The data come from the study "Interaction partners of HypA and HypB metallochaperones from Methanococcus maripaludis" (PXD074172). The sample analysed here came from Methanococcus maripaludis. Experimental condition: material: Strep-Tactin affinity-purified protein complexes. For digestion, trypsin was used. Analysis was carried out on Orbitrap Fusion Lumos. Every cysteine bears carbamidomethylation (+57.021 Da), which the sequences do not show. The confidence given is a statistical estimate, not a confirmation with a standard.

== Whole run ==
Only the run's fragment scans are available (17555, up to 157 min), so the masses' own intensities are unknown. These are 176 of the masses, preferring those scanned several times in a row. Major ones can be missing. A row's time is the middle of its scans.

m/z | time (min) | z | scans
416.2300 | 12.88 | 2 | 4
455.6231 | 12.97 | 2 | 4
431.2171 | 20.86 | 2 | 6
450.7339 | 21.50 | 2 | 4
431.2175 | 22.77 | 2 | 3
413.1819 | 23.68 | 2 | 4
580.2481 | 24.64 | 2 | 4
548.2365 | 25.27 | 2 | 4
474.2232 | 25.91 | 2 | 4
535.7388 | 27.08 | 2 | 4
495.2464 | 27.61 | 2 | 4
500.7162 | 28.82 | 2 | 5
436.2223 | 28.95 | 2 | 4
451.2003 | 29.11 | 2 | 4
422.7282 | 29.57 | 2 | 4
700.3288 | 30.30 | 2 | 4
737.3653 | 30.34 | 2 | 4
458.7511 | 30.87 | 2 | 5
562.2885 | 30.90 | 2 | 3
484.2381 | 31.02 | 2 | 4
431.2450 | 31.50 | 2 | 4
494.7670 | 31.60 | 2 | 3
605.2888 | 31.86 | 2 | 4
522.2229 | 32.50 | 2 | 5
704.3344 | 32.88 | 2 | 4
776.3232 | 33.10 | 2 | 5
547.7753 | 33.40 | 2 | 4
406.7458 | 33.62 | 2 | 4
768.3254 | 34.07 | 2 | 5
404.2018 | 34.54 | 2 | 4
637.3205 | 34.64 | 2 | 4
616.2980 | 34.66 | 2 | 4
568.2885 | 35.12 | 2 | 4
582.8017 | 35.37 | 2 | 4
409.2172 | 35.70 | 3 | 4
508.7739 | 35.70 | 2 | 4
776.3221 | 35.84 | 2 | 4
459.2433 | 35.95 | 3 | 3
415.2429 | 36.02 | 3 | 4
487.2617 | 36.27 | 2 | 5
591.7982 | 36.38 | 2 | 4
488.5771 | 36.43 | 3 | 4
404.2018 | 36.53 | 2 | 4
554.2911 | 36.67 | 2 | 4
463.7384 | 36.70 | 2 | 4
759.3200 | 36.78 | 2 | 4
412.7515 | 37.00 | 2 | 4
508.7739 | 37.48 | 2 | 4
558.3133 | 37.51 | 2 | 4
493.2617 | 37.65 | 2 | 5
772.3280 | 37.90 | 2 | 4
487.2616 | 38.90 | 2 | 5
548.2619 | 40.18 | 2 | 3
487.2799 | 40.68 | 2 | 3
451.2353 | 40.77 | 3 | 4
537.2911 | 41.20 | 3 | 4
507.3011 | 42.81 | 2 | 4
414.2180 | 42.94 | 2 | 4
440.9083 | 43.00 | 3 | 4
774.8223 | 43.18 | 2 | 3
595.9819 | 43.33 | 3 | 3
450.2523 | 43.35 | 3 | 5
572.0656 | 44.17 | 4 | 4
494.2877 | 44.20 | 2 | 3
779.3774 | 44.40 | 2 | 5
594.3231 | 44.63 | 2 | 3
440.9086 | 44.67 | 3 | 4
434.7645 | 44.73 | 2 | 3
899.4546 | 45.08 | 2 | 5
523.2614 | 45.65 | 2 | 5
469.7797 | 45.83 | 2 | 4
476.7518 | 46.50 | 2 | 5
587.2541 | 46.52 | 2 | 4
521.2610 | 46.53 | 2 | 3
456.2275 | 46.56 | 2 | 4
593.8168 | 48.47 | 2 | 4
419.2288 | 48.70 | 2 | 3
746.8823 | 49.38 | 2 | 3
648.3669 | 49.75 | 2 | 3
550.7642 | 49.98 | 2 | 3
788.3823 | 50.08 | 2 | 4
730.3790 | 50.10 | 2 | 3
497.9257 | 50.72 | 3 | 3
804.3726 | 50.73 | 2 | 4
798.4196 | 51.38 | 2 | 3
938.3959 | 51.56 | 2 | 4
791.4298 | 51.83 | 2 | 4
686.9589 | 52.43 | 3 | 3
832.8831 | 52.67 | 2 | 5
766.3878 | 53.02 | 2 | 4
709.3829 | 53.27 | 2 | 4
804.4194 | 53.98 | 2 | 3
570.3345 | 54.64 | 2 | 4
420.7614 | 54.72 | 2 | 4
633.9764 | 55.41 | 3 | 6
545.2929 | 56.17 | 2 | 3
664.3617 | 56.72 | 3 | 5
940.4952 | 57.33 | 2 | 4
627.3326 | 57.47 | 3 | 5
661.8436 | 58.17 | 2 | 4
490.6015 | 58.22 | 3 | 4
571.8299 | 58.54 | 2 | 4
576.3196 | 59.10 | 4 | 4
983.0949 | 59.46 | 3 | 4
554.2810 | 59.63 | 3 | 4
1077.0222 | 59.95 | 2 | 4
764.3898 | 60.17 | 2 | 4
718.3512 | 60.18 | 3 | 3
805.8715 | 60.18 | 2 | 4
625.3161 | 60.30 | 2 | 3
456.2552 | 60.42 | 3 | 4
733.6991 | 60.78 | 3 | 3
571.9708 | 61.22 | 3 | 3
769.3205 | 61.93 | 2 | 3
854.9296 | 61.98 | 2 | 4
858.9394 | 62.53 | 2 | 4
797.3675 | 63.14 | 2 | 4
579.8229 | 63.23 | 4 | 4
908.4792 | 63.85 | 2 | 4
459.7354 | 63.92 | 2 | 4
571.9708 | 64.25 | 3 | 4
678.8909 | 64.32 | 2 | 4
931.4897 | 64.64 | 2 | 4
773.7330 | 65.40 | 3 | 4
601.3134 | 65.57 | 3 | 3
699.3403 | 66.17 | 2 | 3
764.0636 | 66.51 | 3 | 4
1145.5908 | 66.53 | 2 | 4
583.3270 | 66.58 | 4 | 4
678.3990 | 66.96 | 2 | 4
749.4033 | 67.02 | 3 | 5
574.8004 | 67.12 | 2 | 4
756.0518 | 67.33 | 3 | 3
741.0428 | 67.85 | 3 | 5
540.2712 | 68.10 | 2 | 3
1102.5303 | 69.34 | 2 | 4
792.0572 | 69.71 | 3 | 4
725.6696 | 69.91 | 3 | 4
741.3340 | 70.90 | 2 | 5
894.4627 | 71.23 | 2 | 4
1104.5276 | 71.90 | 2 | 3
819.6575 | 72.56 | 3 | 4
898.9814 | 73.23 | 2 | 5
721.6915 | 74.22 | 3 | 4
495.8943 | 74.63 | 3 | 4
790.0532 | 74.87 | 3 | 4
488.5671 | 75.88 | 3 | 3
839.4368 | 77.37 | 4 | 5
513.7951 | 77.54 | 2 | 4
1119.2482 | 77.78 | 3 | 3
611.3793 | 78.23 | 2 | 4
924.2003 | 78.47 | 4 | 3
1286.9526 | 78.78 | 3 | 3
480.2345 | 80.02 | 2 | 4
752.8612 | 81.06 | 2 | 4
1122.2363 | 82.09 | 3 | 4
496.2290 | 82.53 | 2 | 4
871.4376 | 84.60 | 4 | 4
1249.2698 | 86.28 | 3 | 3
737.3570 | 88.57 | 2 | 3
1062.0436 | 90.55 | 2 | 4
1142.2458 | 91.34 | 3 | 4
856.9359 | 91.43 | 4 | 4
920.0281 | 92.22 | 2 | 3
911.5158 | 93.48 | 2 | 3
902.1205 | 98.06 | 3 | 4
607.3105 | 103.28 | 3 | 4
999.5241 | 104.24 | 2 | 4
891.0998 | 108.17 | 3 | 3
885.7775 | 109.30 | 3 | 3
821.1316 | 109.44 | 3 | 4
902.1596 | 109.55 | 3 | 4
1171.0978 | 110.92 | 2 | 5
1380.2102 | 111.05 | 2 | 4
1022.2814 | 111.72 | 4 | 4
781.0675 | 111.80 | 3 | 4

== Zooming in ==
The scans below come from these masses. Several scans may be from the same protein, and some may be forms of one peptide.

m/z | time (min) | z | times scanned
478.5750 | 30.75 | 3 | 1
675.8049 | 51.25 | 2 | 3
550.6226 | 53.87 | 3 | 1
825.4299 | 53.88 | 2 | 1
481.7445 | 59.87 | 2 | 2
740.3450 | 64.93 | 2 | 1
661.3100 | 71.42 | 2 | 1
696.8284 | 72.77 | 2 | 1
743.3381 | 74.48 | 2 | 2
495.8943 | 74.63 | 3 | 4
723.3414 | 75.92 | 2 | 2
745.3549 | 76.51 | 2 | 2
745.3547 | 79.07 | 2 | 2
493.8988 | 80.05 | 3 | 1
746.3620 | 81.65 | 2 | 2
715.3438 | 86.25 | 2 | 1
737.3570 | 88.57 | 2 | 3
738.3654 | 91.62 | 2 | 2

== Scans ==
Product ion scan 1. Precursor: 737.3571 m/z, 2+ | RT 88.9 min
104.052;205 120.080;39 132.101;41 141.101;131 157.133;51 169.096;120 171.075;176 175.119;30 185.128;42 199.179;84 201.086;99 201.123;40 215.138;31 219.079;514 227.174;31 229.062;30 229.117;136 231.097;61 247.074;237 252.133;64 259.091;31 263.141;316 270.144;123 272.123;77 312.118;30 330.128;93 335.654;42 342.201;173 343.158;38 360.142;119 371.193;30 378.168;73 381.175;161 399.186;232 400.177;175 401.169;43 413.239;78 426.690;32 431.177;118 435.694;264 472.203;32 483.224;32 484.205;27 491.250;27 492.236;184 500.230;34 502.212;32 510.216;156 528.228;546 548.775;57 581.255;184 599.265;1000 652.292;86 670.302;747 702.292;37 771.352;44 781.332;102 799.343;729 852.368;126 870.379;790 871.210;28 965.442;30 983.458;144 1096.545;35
Marked peaks:
y1	132.101
y2	263.141
y3	378.168
y4	491.250
b2	169.096
b3	270.144
b4	399.186
b5	528.228
b6	599.265
b7	670.302
b8	799.343
b9	870.379
b10	983.458
b11	1096.545
b3-18	252.133
b4-18	381.175
b5-18	510.216
b6-18	581.255
b7-18	652.292
b8-18	781.332
b9-18	852.368
a2	141.101
a4	371.193
a5	500.230
a8	771.352
AL-28 internal	157.133
AL internal	185.128
LI-28 internal	199.179
EA internal	201.086
ID-28 internal	201.123
DM-28 internal	219.079
LI internal	227.174
ID internal	229.117
TE internal	231.097
DM internal	247.074
EE internal	259.091
EAA internal	272.123
EEA-18 internal	312.118
EEA internal	330.128
LID internal	342.201
AAEA internal	343.158
ALID internal	413.239
ATEE internal	431.177
M immonium	104.052
Peptide matches:
- [+26.0157]-AATEEAAEALIDML, probability 85%
Source protein: S-layer protein (slp, Q6M088)

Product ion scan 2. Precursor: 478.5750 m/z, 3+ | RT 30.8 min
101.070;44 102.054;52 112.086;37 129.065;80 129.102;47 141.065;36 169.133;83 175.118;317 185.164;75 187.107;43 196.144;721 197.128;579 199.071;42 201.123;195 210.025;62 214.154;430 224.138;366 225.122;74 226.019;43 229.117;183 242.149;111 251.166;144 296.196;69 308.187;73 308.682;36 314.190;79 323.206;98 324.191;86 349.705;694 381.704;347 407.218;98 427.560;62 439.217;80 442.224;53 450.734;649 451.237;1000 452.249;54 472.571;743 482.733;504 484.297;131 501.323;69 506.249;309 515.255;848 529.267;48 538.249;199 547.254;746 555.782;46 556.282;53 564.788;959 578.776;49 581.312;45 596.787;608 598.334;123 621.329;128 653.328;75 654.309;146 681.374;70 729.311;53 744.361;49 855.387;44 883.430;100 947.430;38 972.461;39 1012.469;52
Marked peaks:
y1	175.118
y4	501.323
y4(2+)	251.166
y5(2+)	308.187
y6(2+)	381.704
y7(2+)	439.217
y8(2+)	482.733
y9(2+)	547.254
y10(2+)	596.787
y11(2+)	653.328
b2	242.149
y2-17	314.190
y4-17	484.297
y5-17	598.334
y6-64(2+)	349.705
y7-64(2+)	407.218
y8-17	947.430
y8-64(2+)	450.734
y9-64(2+)	515.255
y9-18(2+)	538.249
y10-64(2+)	564.788
y11-64(2+)	621.329
b2-18	224.138
b2-17	225.122
b3-18	323.206
b3-17	324.191
b4-18	452.249
b6-18	654.309
a1	101.070
a2	214.154
p-18(3+)	472.571
VE-28 internal	201.123
VE internal	229.117
E immonium	102.054
R-17 immonium	112.086
Peptide matches:
- QLVESDM[+15.9949]NGLRR, probability 99%

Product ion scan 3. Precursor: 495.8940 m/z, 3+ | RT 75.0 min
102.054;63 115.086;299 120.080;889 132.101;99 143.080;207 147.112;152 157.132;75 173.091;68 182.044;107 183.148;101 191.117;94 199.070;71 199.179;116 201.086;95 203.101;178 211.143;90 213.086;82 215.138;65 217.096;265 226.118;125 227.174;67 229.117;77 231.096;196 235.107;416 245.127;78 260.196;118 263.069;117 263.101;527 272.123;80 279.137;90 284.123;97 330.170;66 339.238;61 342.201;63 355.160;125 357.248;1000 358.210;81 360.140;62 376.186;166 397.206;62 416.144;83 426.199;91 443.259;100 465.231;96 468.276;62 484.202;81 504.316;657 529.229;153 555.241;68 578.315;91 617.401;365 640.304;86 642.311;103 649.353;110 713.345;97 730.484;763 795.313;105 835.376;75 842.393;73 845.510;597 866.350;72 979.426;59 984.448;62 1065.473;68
Marked peaks:
y1	132.101
y2	279.137
y3	416.144
y4	529.229
y5	642.311
y6	713.345
y7	842.393
y9	984.448
b2	143.080
y2-64	215.138
y4-64	465.231
y5-64	578.315
y6-64	649.353
b3-18	226.118
b4-18	355.160
b5-18	484.202
b6-18	555.241
a2	115.086
E immonium	102.054
Peptide matches:
- AATEEAAEALIDM[+15.9949]L + a sodium ion in place of a proton (+21.982 Da) (site open), probability 40%
Source protein: S-layer protein (slp, Q6M088), if the peptide is right

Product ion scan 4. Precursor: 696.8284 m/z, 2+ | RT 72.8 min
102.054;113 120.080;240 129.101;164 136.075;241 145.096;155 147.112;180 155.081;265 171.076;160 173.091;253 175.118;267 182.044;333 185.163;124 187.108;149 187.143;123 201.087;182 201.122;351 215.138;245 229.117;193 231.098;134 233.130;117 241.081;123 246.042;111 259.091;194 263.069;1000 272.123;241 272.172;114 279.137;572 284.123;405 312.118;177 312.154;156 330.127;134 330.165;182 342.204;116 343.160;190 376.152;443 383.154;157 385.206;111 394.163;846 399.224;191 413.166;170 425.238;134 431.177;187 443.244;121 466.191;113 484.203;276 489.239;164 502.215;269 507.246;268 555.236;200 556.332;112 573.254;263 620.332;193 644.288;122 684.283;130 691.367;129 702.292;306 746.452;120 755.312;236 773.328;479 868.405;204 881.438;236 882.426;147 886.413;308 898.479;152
Marked peaks:
y2	279.137
y3	394.163
y4	507.246
y5	620.332
y6	691.367
b2	173.091
b4	431.177
b5	502.215
b6	573.254
b7	702.292
b8	773.328
b9	886.413
y2-64	215.138
y3-64	330.165
y3-18	376.152
y4-18	489.239
y5-64	556.332
b2-18	155.081
b3-18	284.123
b4-18	413.166
b5-18	484.203
b6-18	555.236
b7-18	684.283
b8-18	755.312
b9-18	868.405
a2	145.096
EA internal	201.087
ID-28 internal	201.122
ID internal	229.117
TE internal	231.098
EE-18 internal	241.081
EE internal	259.091
DM[+15.9949] internal	263.069
EAA internal	272.123
EEA-18 internal	312.118
EEA internal	330.127
LID internal	342.204
AAEA internal	343.160
AEAL internal	385.206
E immonium	102.054
Peptide matches:
- ATEEAAEALIDM[+15.9949]L, probability 99%
Source protein: S-layer protein (slp, Q6M088)

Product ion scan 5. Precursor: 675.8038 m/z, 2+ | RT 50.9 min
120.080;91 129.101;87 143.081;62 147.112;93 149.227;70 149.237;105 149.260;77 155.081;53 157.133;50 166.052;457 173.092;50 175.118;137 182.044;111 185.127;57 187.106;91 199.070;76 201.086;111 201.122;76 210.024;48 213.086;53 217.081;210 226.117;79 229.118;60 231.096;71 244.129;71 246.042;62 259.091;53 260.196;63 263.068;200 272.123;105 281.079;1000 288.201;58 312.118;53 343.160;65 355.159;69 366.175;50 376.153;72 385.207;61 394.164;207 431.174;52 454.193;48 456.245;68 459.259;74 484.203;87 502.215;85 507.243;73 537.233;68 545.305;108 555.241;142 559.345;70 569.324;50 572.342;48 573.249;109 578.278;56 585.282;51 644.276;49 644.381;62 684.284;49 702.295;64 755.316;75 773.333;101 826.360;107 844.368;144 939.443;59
Marked peaks:
y1	166.052
y2	281.079
y3	394.164
y4	507.243
y5	578.278
b2	143.081
b3	244.129
b5	502.215
b6	573.249
b8	773.333
b9	844.368
y2-64	217.081
y2-18	263.068
y3-18	376.153
b3-18	226.117
b4-18	355.159
b5-18	484.203
b6-18	555.241
b8-18	755.316
b9-18	826.360
b10-18	939.443
AT-18 internal	155.081
AL-28 internal	157.133
AT internal	173.092
AL internal	185.127
EA internal	201.086
ID-28 internal	201.122
TE-18 internal	213.086
ID internal	229.118
TE internal	231.096
EE internal	259.091
EAA internal	272.123
AAEA internal	343.160
AEAL internal	385.207
ATEE internal	431.174
Peptide matches:
- AATEEAAEALIDM[+15.9949], probability 99%
Source protein: S-layer protein (slp, Q6M088)

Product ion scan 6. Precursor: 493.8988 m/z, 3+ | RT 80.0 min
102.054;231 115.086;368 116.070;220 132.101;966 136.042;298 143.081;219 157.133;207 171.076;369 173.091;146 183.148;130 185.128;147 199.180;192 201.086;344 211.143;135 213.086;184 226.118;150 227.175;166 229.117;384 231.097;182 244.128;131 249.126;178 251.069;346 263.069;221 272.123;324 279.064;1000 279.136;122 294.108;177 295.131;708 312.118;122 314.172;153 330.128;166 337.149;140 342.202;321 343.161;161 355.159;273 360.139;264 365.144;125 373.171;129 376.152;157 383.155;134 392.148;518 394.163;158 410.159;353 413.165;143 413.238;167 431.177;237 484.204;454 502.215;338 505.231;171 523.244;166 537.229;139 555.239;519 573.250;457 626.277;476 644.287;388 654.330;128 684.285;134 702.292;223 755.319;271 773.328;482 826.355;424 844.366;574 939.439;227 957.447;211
Compared with scan 5, this peptide measures about 129.08 Da heavier. Shared peaks include scan 5's b2, b3, b5, b6, b8 and b9. Shifted by that mass: that scan's y1 to 295.131 (y2 here), y2 to 410.159 (y3 here), y3 to 523.244 (y4 here).
Marked peaks:
y1	132.101
y2	295.131
y3	410.159
y4	523.244
b2	143.081
b3	244.128
b4	373.171
b5	502.215
b6	573.250
b7	644.287
b8	773.328
b9	844.366
b10	957.447
y3-18	392.148
y4-18	505.231
b3-18	226.118
b4-18	355.159
b5-18	484.204
b6-18	555.239
b7-18	626.277
b8-18	755.319
b9-18	826.355
b10-18	939.439
a2	115.086
AL-28 internal	157.133
AT internal	173.091
AL internal	185.128
LI-28 internal	199.180
EA internal	201.086
TE-18 internal	213.086
LI internal	227.175
ID internal	229.117
TE internal	231.097
DM[+31.9898]-28 internal	251.069
EAA internal	272.123
DM[+31.9898] internal	279.064
EEA-18 internal	312.118
EAL internal	314.172
EEA internal	330.128
LID internal	342.202
AAEA internal	343.161
TEE internal	360.139
ALID internal	413.238
ATEE internal	431.177
E immonium	102.054
Peptide matches:
- AATEEAAEALIDM[+31.9898]L, probability 90%
Source protein: S-layer protein (slp, Q6M088)

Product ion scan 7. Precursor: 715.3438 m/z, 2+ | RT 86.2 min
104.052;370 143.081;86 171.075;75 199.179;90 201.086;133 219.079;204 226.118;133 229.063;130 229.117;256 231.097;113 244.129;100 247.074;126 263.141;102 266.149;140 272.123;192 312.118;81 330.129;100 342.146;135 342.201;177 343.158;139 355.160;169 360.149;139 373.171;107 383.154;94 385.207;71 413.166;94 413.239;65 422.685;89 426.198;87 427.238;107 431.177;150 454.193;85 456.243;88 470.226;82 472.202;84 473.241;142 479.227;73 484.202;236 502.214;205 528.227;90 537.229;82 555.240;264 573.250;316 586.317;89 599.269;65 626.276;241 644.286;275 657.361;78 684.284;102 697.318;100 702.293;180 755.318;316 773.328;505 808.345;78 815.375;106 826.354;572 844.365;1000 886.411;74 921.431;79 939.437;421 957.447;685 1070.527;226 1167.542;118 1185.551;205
Compared with scan 6, the neutral mass is about 50.00 Da lighter. Recurring here: that scan's b3, b4, b5, b6, b7, b8, b9 and b10. Shifted by that mass: scan 6's y4 to 473.241.
Marked peaks:
y2	263.141
y4	473.241
y6	657.361
b2	143.081
b3	244.129
b4	373.171
b5	502.214
b6	573.250
b7	644.286
b8	773.328
b9	844.365
b10	957.447
b11	1070.527
b12	1167.542
y3-18	342.146
b3-18	226.118
b4-18	355.160
b5-18	484.202
b6-18	555.240
b7-18	626.276
b8-18	755.318
b9-18	826.354
b10-18	939.437
EA internal	201.086
D[-18.0106]M internal	229.063
TE internal	231.097
EAA internal	272.123
EEA-18 internal	312.118
EEA internal	330.129
AAEA internal	343.158
AEAL internal	385.207
ATEE internal	431.177
M immonium	104.052
Peptide matches:
- AATEEAAEALID[-18.0106]ML, probability 90%
Source protein: S-layer protein (slp, Q6M088)

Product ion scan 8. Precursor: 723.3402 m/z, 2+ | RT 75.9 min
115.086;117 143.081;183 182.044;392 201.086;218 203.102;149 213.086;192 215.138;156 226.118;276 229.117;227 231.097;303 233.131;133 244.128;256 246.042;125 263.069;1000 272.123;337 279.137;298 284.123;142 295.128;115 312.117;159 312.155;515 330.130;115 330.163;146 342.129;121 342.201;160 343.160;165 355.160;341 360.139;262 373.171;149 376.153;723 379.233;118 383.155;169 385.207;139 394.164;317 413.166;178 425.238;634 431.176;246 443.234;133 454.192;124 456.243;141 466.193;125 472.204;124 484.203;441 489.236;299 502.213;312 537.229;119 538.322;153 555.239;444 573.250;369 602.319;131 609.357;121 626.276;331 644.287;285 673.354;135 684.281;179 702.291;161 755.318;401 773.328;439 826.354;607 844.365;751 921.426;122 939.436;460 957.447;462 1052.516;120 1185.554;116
Against scan 7, this peptide measures about 15.99 Da heavier. Shared peaks include that scan's b3, b4, b5, b6, b7, b8, b9 and b10. Shifted by that mass: scan 7's y2 to 279.137, y4 to 489.236, y6 to 673.354.
Marked peaks:
y2	279.137
y3	376.153
y4	489.236
y5	602.319
y6	673.354
b2	143.081
b3	244.128
b4	373.171
b5	502.213
b6	573.250
b7	644.287
b8	773.328
b9	844.365
b10	957.447
y2-64	215.138
y3-64	312.155
y4-64	425.238
y5-64	538.322
y6-64	609.357
b3-18	226.118
b4-18	355.160
b5-18	484.203
b6-18	555.239
b7-18	626.276
b8-18	755.318
b9-18	826.354
b10-18	939.436
b11-18	1052.516
a2	115.086
EA internal	201.086
TE-28 internal	203.102
TE-18 internal	213.086
TE internal	231.097
EAA internal	272.123
EEA-18 internal	312.117
EEA internal	330.130
TEE-18 internal	342.129
AAEA internal	343.160
TEE internal	360.139
AEAL internal	385.207
ATEE internal	431.176
Peptide matches:
- AATEEAAEALID[-18.0106]M[+15.9949]L, probability 75%
Source protein: S-layer protein (slp, Q6M088), if the peptide is right

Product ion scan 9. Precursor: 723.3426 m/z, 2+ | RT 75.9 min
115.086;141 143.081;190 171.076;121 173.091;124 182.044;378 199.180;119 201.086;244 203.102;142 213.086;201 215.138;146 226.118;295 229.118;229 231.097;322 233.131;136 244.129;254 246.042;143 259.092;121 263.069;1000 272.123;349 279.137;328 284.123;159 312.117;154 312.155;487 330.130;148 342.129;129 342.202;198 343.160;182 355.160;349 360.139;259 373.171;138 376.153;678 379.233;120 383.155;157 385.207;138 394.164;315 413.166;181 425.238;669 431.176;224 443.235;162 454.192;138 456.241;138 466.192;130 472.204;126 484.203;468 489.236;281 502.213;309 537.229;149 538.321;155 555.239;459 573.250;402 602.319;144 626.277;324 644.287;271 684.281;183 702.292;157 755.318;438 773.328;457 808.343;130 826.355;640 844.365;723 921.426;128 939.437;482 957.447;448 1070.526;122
Against scan 7, this peptide measures about 16.00 Da heavier. The peaks in common include scan 7's b4, b5, b6, b7, b8, b9, b10 and b11. Shifted by that mass: that scan's y2 to 279.137, y4 to 489.236.
Marked peaks:
y2	279.137
y3	376.153
y4	489.236
y5	602.319
b2	143.081
b3	244.129
b4	373.171
b5	502.213
b6	573.250
b7	644.287
b8	773.328
b9	844.365
b10	957.447
b11	1070.526
y2-64	215.138
y3-64	312.155
y4-64	425.238
y5-64	538.321
b3-18	226.118
b4-18	355.160
b5-18	484.203
b6-18	555.239
b7-18	626.277
b8-18	755.318
b9-18	826.355
b10-18	939.437
a2	115.086
AT internal	173.091
EA internal	201.086
TE-28 internal	203.102
TE-18 internal	213.086
TE internal	231.097
EE internal	259.092
EAA internal	272.123
EEA-18 internal	312.117
EEA internal	330.130
TEE-18 internal	342.129
AAEA internal	343.160
TEE internal	360.139
AEAL internal	385.207
ATEE internal	431.176
Peptide matches:
- AATEEAAEALID[-18.0106]M[+15.9949]L, probability 85%
Source protein: S-layer protein (slp, Q6M088)

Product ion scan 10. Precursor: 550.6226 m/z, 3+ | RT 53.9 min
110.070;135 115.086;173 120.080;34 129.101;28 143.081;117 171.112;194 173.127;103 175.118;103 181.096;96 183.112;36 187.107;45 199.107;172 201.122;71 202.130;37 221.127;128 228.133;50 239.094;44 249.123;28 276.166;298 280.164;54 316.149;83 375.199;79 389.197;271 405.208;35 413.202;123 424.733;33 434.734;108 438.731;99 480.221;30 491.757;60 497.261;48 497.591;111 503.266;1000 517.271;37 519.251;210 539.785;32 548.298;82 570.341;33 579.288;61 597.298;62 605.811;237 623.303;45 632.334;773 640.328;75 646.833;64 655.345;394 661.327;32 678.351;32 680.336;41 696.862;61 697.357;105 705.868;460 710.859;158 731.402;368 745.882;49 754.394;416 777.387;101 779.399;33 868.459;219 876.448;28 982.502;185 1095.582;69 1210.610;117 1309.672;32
Marked peaks:
y1	175.118
y2	276.166
y3	405.208
y4	519.251
y5	632.334
y6	731.402
y7	868.459
y7(2+)	434.734
y8	982.502
y8(2+)	491.757
y9	1095.582
y9(2+)	548.298
y10	1210.610
y10(2+)	605.811
y11	1309.672
y11(2+)	655.345
y12(2+)	705.868
y13(2+)	754.394
y13(3+)	503.266
b2	143.081
y9-17(2+)	539.785
y10-17(2+)	597.298
y11-17(2+)	646.833
y12-18(2+)	696.862
y12-17(2+)	697.357
y13-17(2+)	745.882
a2	115.086
PT-28 internal	171.112
TV-28 internal	173.127
PT-18 internal	181.096
TV-18 internal	183.112
PT internal	199.107
TV internal	201.122
LN internal	228.133
TVD internal	316.149
PTVD internal	413.202
DLNH internal	480.221
PTVDLN internal	640.328
H immonium	110.070
Peptide matches:
- AAPTVDLNHVLNETR, probability 99%

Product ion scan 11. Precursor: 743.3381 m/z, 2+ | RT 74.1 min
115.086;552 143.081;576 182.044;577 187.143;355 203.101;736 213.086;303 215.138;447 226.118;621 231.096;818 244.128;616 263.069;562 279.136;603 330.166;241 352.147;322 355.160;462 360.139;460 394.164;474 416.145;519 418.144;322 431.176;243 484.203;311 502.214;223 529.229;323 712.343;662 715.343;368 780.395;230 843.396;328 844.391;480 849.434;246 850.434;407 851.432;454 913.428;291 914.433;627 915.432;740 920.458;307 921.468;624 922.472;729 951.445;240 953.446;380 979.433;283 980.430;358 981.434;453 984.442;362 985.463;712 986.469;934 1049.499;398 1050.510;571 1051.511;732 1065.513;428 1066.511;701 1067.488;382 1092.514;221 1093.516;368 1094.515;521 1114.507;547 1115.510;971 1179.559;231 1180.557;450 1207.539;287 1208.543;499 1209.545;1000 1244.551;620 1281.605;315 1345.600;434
Relative to scan 9, the neutral mass is about 39.99 Da heavier. Recurring here: that scan's b2, b3, b5 and y2.
Marked peaks:
y2	279.136
y3	394.164
y8	913.428
b2	143.081
b3	244.128
b5	502.214
b10	979.433
b11	1092.514
b12	1207.539
y2-64	215.138
y3-64	330.166
y8-64	849.434
b3-18	226.118
b4-18	355.160
b5-18	484.203
a2	115.086
Peptide matches:
- AATEEAAEALIDM[+15.9949]L + a sodium ion in place of a proton (+21.982 Da) (site open), probability 90%
Source protein: S-layer protein (slp, Q6M088)

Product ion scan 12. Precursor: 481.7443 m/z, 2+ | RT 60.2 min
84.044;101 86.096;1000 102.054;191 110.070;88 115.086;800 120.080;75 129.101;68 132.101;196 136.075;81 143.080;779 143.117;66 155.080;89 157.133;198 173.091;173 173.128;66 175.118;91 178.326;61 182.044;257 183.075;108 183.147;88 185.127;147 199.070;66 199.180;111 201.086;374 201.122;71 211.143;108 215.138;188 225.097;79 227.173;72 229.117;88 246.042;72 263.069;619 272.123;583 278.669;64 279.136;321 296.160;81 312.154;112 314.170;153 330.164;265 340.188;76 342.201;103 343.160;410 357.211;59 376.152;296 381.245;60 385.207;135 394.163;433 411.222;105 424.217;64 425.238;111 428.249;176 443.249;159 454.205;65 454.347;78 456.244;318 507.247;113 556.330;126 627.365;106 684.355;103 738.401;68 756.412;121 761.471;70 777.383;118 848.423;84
Against scan 4, the neutral mass is about 430.17 Da lighter. The peaks in common include scan 4's y2, y3 and y4. Moved by the same mass: scan 4's b6 to 143.080 (b2 here), b7 to 272.123 (b3 here), b8 to 343.160 (b4 here), b9 to 456.244 (b5 here).
Marked peaks:
y1	132.101
y2	279.136
y3	394.163
y4	507.247
b2	143.080
b3	272.123
b4	343.160
b5	456.244
b7	684.355
y2-64	215.138
y3-64	330.164
y3-18	376.152
y4-64	443.249
y5-64	556.330
y6-64	627.365
y7-64	756.412
a2	115.086
a5	428.249
AL-28 internal	157.133
AE-28 internal	173.091
AE-18 internal	183.075
AL internal	185.127
LI-28 internal	199.180
AE internal	201.086
ID-28 internal	201.122
LI internal	227.173
ID internal	229.117
DM[+15.9949] internal	263.069
EAL-18 internal	296.160
EAL internal	314.170
LID internal	342.201
AEAL internal	385.207
E-18 immonium	84.044
L/I immonium	86.096
E immonium	102.054
Peptide matches:
- AAEALIDM[+15.9949]L, probability 99%
Source protein: S-layer protein (slp, Q6M088)

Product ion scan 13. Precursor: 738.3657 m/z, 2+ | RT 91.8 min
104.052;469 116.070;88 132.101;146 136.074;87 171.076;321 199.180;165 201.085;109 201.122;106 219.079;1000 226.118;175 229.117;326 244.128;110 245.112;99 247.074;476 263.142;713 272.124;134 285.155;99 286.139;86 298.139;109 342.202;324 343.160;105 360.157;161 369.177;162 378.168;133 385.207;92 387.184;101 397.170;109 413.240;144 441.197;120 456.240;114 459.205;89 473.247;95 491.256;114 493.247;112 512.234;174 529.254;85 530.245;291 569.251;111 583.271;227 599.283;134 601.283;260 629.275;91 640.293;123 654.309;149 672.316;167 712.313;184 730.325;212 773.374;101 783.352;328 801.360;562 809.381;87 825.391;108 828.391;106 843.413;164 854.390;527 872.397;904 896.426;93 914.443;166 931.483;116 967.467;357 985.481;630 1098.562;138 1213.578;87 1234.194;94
Against scan 1, the neutral mass is about 2.02 Da heavier. Recurring here: scan 1's y1, y2, y3 and y4. Shifted by that mass: scan 1's b5 to 530.245, b6 to 601.283, b7 to 672.316, b8 to 801.360, b9 to 872.397.
Marked peaks:
y1	132.101
y2	263.142
y3	378.168
y4	491.256
b3	244.128
b4	387.184
b5	530.245
b6	601.283
b7	672.316
b8	801.360
b9	872.397
b10	985.481
b11	1098.562
y3-18	360.157
b3-18	226.118
b4-18	369.177
b5-18	512.234
b6-18	583.271
b7-18	654.309
b8-18	783.352
b9-18	854.390
b10-18	967.467
AE internal	201.085
ID-28 internal	201.122
DM-28 internal	219.079
ID internal	229.117
TE[+14.0157] internal	245.112
DM internal	247.074
AAE internal	272.124
E[+14.0157]AA internal	286.139
LID internal	342.202
AAEA internal	343.160
AEAL internal	385.207
ALID internal	413.240
ATE[+14.0157]E[+14.0157] internal	459.205
M immonium	104.052
Peptide matches:
- AATE[+14.0157]E[+14.0157]AAEALIDML, probability 90%
Source protein: S-layer protein (slp, Q6M088)

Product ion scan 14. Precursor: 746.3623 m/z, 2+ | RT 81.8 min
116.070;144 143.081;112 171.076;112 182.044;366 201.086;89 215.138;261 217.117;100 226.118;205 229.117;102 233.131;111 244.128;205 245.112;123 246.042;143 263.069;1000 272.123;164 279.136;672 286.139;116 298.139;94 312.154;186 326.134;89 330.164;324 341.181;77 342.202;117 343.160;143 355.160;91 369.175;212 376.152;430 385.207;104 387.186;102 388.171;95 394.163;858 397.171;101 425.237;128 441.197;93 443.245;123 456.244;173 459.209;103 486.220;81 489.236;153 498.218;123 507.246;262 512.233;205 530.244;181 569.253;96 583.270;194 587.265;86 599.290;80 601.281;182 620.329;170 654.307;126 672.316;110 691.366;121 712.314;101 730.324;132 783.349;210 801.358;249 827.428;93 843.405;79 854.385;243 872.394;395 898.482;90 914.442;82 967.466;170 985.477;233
Against scan 13, the neutral mass is about 15.99 Da heavier. Recurring here: that scan's b3, b4, b5, b6, b7, b8, b9 and b10. Shifted by that mass: that scan's y2 to 279.136, y3 to 394.163, y4 to 507.246.
Marked peaks:
y2	279.136
y3	394.163
y4	507.246
y5	620.329
y6	691.366
b2	143.081
b3	244.128
b4	387.186
b5	530.244
b6	601.281
b7	672.316
b8	801.358
b9	872.394
b10	985.477
y2-64	215.138
y3-64	330.164
y3-18	376.152
y4-64	443.245
y4-18	489.236
y9-64	898.482
b3-18	226.118
b4-18	369.175
b5-18	512.233
b6-18	583.270
b7-18	654.307
b8-18	783.349
b9-18	854.385
b10-18	967.466
AE internal	201.086
TE[+14.0157]-28 internal	217.117
ID internal	229.117
TE[+14.0157] internal	245.112
DM[+15.9949] internal	263.069
AAE internal	272.123
E[+14.0157]AA internal	286.139
LID internal	342.202
AAEA internal	343.160
AEAL internal	385.207
TE[+14.0157]E[+14.0157] internal	388.171
ATE[+14.0157]E[+14.0157] internal	459.209
Peptide matches:
- AATE[+14.0157]E[+14.0157]AAEALIDM[+15.9949]L, probability 90%
Source protein: S-layer protein (slp, Q6M088)

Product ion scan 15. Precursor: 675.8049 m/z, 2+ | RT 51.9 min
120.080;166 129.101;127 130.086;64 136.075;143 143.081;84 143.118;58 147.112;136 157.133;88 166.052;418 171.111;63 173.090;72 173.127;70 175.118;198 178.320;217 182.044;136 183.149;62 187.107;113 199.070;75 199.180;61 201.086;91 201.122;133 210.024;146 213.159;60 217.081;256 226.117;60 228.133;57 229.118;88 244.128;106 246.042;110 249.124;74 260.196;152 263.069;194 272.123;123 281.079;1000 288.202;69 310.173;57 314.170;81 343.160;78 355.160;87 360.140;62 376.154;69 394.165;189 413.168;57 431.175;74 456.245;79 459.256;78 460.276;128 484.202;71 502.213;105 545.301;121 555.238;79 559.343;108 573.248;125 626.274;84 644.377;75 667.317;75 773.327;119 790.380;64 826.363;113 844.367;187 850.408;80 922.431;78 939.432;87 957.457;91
Same precursor as scan 5. Recurring here: that scan's b3, b5, b6, b8, b9, y1, y2 and y3.
Marked peaks:
y1	166.052
y2	281.079
y3	394.165
b2	143.081
b3	244.128
b5	502.213
b6	573.248
b8	773.327
b9	844.367
b10	957.457
y2-64	217.081
y2-18	263.069
y3-18	376.154
b3-18	226.117
b4-18	355.160
b5-18	484.202
b6-18	555.238
b7-18	626.274
b9-18	826.363
b10-18	939.432
AT internal	173.090
EA internal	201.086
ID-28 internal	201.122
ID internal	229.118
EAA internal	272.123
EAL internal	314.170
AAEA internal	343.160
TEE internal	360.140
ATEE internal	431.175
Peptide matches:
- AATEEAAEALIDM[+15.9949], probability 99%
Source protein: S-layer protein (slp, Q6M088)

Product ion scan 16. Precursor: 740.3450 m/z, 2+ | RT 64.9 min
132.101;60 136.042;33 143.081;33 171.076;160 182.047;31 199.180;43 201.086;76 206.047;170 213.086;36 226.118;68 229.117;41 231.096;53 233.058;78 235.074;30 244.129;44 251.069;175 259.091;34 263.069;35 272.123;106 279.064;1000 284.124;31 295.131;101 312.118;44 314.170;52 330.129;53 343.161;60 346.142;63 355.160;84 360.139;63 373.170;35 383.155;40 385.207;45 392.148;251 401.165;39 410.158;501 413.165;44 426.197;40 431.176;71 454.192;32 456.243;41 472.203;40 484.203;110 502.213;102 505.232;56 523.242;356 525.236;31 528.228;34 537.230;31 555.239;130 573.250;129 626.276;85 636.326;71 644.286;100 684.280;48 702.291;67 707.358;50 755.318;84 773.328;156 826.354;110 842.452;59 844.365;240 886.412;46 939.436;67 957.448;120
The same neutral mass as scan 6, in a different charge state, but 15 min earlier. Shared peaks include that scan's b7, b8, b9, b10, y1, y2, y3 and y4.
Marked peaks:
y1	132.101
y2	295.131
y3	410.158
y4	523.242
y5	636.326
y6	707.358
b2	143.081
b3	244.129
b4	373.170
b5	502.213
b6	573.250
b7	644.286
b8	773.328
b9	844.365
b10	957.448
y3-18	392.148
y4-18	505.232
b3-18	226.118
b4-18	355.160
b5-18	484.203
b6-18	555.239
b7-18	626.276
b8-18	755.318
b9-18	826.354
b10-18	939.436
EA internal	201.086
TE-18 internal	213.086
ID internal	229.117
TE internal	231.096
DM[+31.9898]-28 internal	251.069
EE internal	259.091
EAA internal	272.123
DM[+31.9898] internal	279.064
EEA-18 internal	312.118
EAL internal	314.170
EEA internal	330.129
AAEA internal	343.161
TEE internal	360.139
AEAL internal	385.207
EEAA internal	401.165
ATEE internal	431.176
Peptide matches:
- AATEEAAEALIDM[+31.9898]L, probability 90%
Source protein: S-layer protein (slp, Q6M088)

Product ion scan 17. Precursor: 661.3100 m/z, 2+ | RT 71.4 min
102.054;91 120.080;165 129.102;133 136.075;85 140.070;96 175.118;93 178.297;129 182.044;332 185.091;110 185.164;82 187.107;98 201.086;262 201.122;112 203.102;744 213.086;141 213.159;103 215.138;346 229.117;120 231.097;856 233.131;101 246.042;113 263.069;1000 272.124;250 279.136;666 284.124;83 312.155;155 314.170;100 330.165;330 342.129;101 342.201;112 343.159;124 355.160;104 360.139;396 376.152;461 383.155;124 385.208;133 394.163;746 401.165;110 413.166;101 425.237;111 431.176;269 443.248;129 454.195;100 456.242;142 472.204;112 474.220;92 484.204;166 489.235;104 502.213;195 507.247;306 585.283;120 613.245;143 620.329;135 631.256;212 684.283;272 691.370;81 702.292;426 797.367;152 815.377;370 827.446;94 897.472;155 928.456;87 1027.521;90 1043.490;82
Against scan 4, the neutral mass is about 71.04 Da lighter. The peaks in common include scan 4's y2, y3, y4, y5 and y6. Shifted by that mass: scan 4's b4 to 360.139 (b3 here), b5 to 431.176 (b4 here), b6 to 502.213 (b5 here), b7 to 631.256 (b6 here), b8 to 702.292 (b7 here).
Marked peaks:
y2	279.136
y3	394.163
y4	507.247
y5	620.329
y6	691.370
b2	231.097
b3	360.139
b4	431.176
b5	502.213
b6	631.256
b7	702.292
b8	815.377
b9	928.456
b10	1043.490
y2-64	215.138
y3-64	330.165
y3-18	376.152
y4-64	443.248
y4-18	489.235
y8-64	827.446
y10-64	1027.521
b2-18	213.086
b3-18	342.129
b4-18	413.166
b5-18	484.204
b6-18	613.245
b7-18	684.283
b8-18	797.367
a2	203.102
a5	474.220
EA internal	201.086
ID-28 internal	201.122
ID internal	229.117
DM[+15.9949] internal	263.069
EAA internal	272.124
EAL internal	314.170
LID internal	342.201
AAEA internal	343.159
AEAL internal	385.208
EEAA internal	401.165
E immonium	102.054
Peptide matches:
- TEEAAEALIDM[+15.9949]L, probability 99%
Source protein: S-layer protein (slp, Q6M088)

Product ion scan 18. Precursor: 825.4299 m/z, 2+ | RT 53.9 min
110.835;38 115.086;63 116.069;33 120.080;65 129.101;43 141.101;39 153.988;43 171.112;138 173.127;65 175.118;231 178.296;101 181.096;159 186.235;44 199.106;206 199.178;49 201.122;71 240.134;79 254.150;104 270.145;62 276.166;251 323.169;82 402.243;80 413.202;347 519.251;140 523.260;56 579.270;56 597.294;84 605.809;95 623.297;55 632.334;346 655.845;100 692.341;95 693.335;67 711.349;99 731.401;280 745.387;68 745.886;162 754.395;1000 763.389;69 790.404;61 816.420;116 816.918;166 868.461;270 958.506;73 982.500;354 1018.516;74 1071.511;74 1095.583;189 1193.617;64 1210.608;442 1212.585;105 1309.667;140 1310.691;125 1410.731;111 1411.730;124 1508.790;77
The same neutral mass as scan 10, at another charge and at about the same time. Shared peaks include scan 10's y6, y7, y8, y9, y10, y10(2+), y11 and y13(2+).
Marked peaks:
y1	175.118
y2	276.166
y4	519.251
y5	632.334
y6	731.401
y7	868.461
y8	982.500
y9	1095.583
y10	1210.608
y10(2+)	605.809
y11	1309.667
y12	1410.731
y13(2+)	754.395
b3	240.134
b10	1018.516
y10-17(2+)	597.294
y13-18(2+)	745.387
y13-17(2+)	745.886
b4-18	323.169
a2	115.086
p-18(2+)	816.420
p-17(2+)	816.918
PT-28 internal	171.112
TV-28 internal	173.127
PT-18 internal	181.096
PT internal	199.106
TV internal	201.122
APT internal	270.145
PTVD internal	413.202
y12 M+1	1411.730
Peptide matches:
- AAPTVDLNHVLNETR, probability 99%

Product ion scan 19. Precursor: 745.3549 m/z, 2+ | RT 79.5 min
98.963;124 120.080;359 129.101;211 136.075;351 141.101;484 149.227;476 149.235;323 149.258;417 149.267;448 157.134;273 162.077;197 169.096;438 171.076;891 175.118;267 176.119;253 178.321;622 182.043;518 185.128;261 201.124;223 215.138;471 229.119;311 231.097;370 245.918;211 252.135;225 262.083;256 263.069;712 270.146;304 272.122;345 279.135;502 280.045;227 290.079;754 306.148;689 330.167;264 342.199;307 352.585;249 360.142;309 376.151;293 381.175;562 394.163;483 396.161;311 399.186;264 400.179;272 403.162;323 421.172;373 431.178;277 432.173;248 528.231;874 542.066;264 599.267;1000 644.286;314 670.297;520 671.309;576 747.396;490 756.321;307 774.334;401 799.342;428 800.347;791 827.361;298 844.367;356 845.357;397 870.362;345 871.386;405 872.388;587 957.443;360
Compared with scan 1, the neutral mass is about 16.00 Da heavier. Recurring here: scan 1's b2, b3, b4, b5, b6, b7 and b8. Moved by the same mass: that scan's y2 to 279.135, y3 to 394.163.
Marked peaks:
y2	279.135
y3	394.163
b2	169.096
b3	270.146
b4	399.186
b5	528.231
b6	599.267
b7	670.297
b8	799.342
y2-64	215.138
y3-64	330.167
y3-18	376.151
b3-18	252.135
b4-18	381.175
a2	141.101
EAA internal	272.122
LID internal	342.199
ATEE internal	431.178
Peptide matches:
- [+26.0157]-AATEEAAEALIDM[+15.9949]L, probability 90%
Source protein: S-layer protein (slp, Q6M088)

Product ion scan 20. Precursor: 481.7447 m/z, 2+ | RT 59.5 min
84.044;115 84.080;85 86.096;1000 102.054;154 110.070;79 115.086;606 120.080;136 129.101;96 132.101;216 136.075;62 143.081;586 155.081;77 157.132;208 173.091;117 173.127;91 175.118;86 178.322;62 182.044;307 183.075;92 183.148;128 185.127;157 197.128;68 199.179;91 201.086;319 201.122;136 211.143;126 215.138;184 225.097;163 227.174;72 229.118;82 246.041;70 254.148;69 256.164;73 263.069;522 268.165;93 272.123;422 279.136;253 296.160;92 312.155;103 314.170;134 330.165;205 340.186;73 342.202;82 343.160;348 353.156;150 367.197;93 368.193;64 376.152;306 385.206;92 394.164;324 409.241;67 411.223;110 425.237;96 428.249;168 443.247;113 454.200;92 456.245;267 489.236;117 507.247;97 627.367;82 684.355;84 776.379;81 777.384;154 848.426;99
Same precursor as scan 12. Recurring here: that scan's b3, b4, b5, b7, y1, y2, y3 and y4.
Marked peaks:
y1	132.101
y2	279.136
y3	394.164
y4	507.247
b2	143.081
b3	272.123
b4	343.160
b5	456.245
b7	684.355
y2-64	215.138
y3-64	330.165
y3-18	376.152
y4-64	443.247
y4-18	489.236
y6-64	627.367
a2	115.086
a5	428.249
AL-28 internal	157.132
AE-28 internal	173.091
AE-18 internal	183.075
AL internal	185.127
LI-28 internal	199.179
AE internal	201.086
ID-28 internal	201.122
LI internal	227.174
ID internal	229.118
DM[+15.9949] internal	263.069
EAL-18 internal	296.160
EAL internal	314.170
LID internal	342.202
AEAL internal	385.206
E-18 immonium	84.044
L/I immonium	86.096
E immonium	102.054
Peptide matches:
- AAEALIDM[+15.9949]L, probability 99%
Source protein: S-layer protein (slp, Q6M088)

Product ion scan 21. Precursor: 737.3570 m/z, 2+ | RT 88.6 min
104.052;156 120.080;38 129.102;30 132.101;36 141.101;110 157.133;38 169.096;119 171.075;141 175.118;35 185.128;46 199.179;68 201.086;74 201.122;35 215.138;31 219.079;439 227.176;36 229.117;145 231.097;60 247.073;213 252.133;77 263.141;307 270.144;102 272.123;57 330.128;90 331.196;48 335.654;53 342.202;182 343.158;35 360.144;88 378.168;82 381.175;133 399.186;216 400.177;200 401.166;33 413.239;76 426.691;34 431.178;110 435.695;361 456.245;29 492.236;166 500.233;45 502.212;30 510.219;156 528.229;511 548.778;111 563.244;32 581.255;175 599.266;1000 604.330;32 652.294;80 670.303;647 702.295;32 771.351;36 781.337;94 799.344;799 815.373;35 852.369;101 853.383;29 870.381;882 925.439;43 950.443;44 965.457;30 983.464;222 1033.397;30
Same precursor as scan 1 and at about the same time. The peaks in common include that scan's b6, b7, b8, b9, b10, y1, y2 and y3.
Marked peaks:
y1	132.101
y2	263.141
y3	378.168
y5	604.330
b2	169.096
b3	270.144
b4	399.186
b5	528.229
b6	599.266
b7	670.303
b8	799.344
b9	870.381
b10	983.464
b3-18	252.133
b4-18	381.175
b5-18	510.219
b6-18	581.255
b7-18	652.294
b8-18	781.337
b9-18	852.369
b10-18	965.457
a2	141.101
a5	500.233
a8	771.351
AL-28 internal	157.133
AL internal	185.128
LI-28 internal	199.179
EA internal	201.086
ID-28 internal	201.122
DM-28 internal	219.079
LI internal	227.176
ID internal	229.117
TE internal	231.097
DM internal	247.073
EAA internal	272.123
EEA internal	330.128
LID internal	342.202
AAEA internal	343.158
EEAA internal	401.166
ALID internal	413.239
ATEE internal	431.178
M immonium	104.052
Peptide matches:
- [+26.0157]-AATEEAAEALIDML, probability 85%
Source protein: S-layer protein (slp, Q6M088)

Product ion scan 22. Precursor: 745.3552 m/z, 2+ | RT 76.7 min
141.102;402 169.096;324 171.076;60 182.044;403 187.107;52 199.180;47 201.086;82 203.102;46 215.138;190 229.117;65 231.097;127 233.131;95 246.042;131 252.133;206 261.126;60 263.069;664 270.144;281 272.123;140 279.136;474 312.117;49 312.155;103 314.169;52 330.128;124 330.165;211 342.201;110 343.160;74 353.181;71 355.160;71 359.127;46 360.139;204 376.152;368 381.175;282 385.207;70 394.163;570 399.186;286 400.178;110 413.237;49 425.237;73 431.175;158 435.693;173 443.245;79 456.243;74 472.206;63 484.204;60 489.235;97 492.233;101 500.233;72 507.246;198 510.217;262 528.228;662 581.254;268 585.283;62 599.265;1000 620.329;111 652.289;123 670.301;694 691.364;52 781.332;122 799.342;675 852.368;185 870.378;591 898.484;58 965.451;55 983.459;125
Same precursor as scan 19, but 3 min earlier. The peaks in common include that scan's b3, b4, b5, b6, b7, b8, y2 and y3.
Marked peaks:
y2	279.136
y3	394.163
y4	507.246
y5	620.329
y6	691.364
b2	169.096
b3	270.144
b4	399.186
b5	528.228
b6	599.265
b7	670.301
b8	799.342
b9	870.378
b10	983.459
y2-64	215.138
y2-18	261.126
y3-64	330.165
y3-18	376.152
y4-64	443.245
y4-18	489.235
y9-64	898.484
b3-18	252.133
b4-18	381.175
b5-18	510.217
b6-18	581.254
b7-18	652.289
b8-18	781.332
b9-18	852.368
b10-18	965.451
a2	141.102
a5	500.233
EA internal	201.086
TE-28 internal	203.102
ID internal	229.117
TE internal	231.097
DM[+15.9949] internal	263.069
EAA internal	272.123
EEA-18 internal	312.117
EAL internal	314.169
EEA internal	330.128
LID internal	342.201
AAEA internal	343.160
TEE internal	360.139
AEAL internal	385.207
ALID internal	413.237
ATEE internal	431.175
Peptide matches:
- [+26.0157]-AATEEAAEALIDM[+15.9949]L, probability 65%
Source protein: S-layer protein (slp, Q6M088), if the peptide is right

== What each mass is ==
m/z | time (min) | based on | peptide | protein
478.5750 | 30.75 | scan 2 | QLVESDM[+15.9949]NGLRR | -
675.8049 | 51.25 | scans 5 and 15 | AATEEAAEALIDM[+15.9949] | slp
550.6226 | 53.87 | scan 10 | AAPTVDLNHVLNETR | -
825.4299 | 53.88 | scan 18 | AAPTVDLNHVLNETR | -
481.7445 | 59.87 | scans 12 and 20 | AAEALIDM[+15.9949]L | slp
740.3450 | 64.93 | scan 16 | AATEEAAEALIDM[+31.9898]L | slp
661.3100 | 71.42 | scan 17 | TEEAAEALIDM[+15.9949]L | slp
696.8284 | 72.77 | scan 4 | ATEEAAEALIDM[+15.9949]L | slp
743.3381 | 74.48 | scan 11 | AATEEAAEALIDM[+15.9949]L and a sodium ion in place of a proton (+21.982 Da), position not fixed by the fragments | slp
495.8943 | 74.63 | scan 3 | AATEEAAEALIDM[+15.9949]L with a sodium ion in place of a proton (+21.982 Da); the site is not settled (only a guess) | slp, if the peptide is right
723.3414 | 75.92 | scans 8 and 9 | AATEEAAEALID[-18.0106]M[+15.9949]L | slp
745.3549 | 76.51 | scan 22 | [+26.0157]-AATEEAAEALIDM[+15.9949]L (uncertain) | slp, if the peptide is right
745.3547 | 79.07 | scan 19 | [+26.0157]-AATEEAAEALIDM[+15.9949]L | slp
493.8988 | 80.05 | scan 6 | AATEEAAEALIDM[+31.9898]L | slp
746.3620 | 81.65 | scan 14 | AATE[+14.0157]E[+14.0157]AAEALIDM[+15.9949]L | slp
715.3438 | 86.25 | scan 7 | AATEEAAEALID[-18.0106]ML | slp
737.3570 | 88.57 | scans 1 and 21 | [+26.0157]-AATEEAAEALIDML | slp
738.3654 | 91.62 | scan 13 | AATE[+14.0157]E[+14.0157]AAEALIDML | slp

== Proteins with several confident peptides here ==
- Scans 1, 4, 5, 6, 7, 9, 11, 12, 13, 14, 15, 16, 17, 19, 20 and 21: 5 peptides of S-layer protein (slp, Q6M088). These scans cover residues 562-575 of its 575 residues. Scans 3, 8 and 22 may belong here too.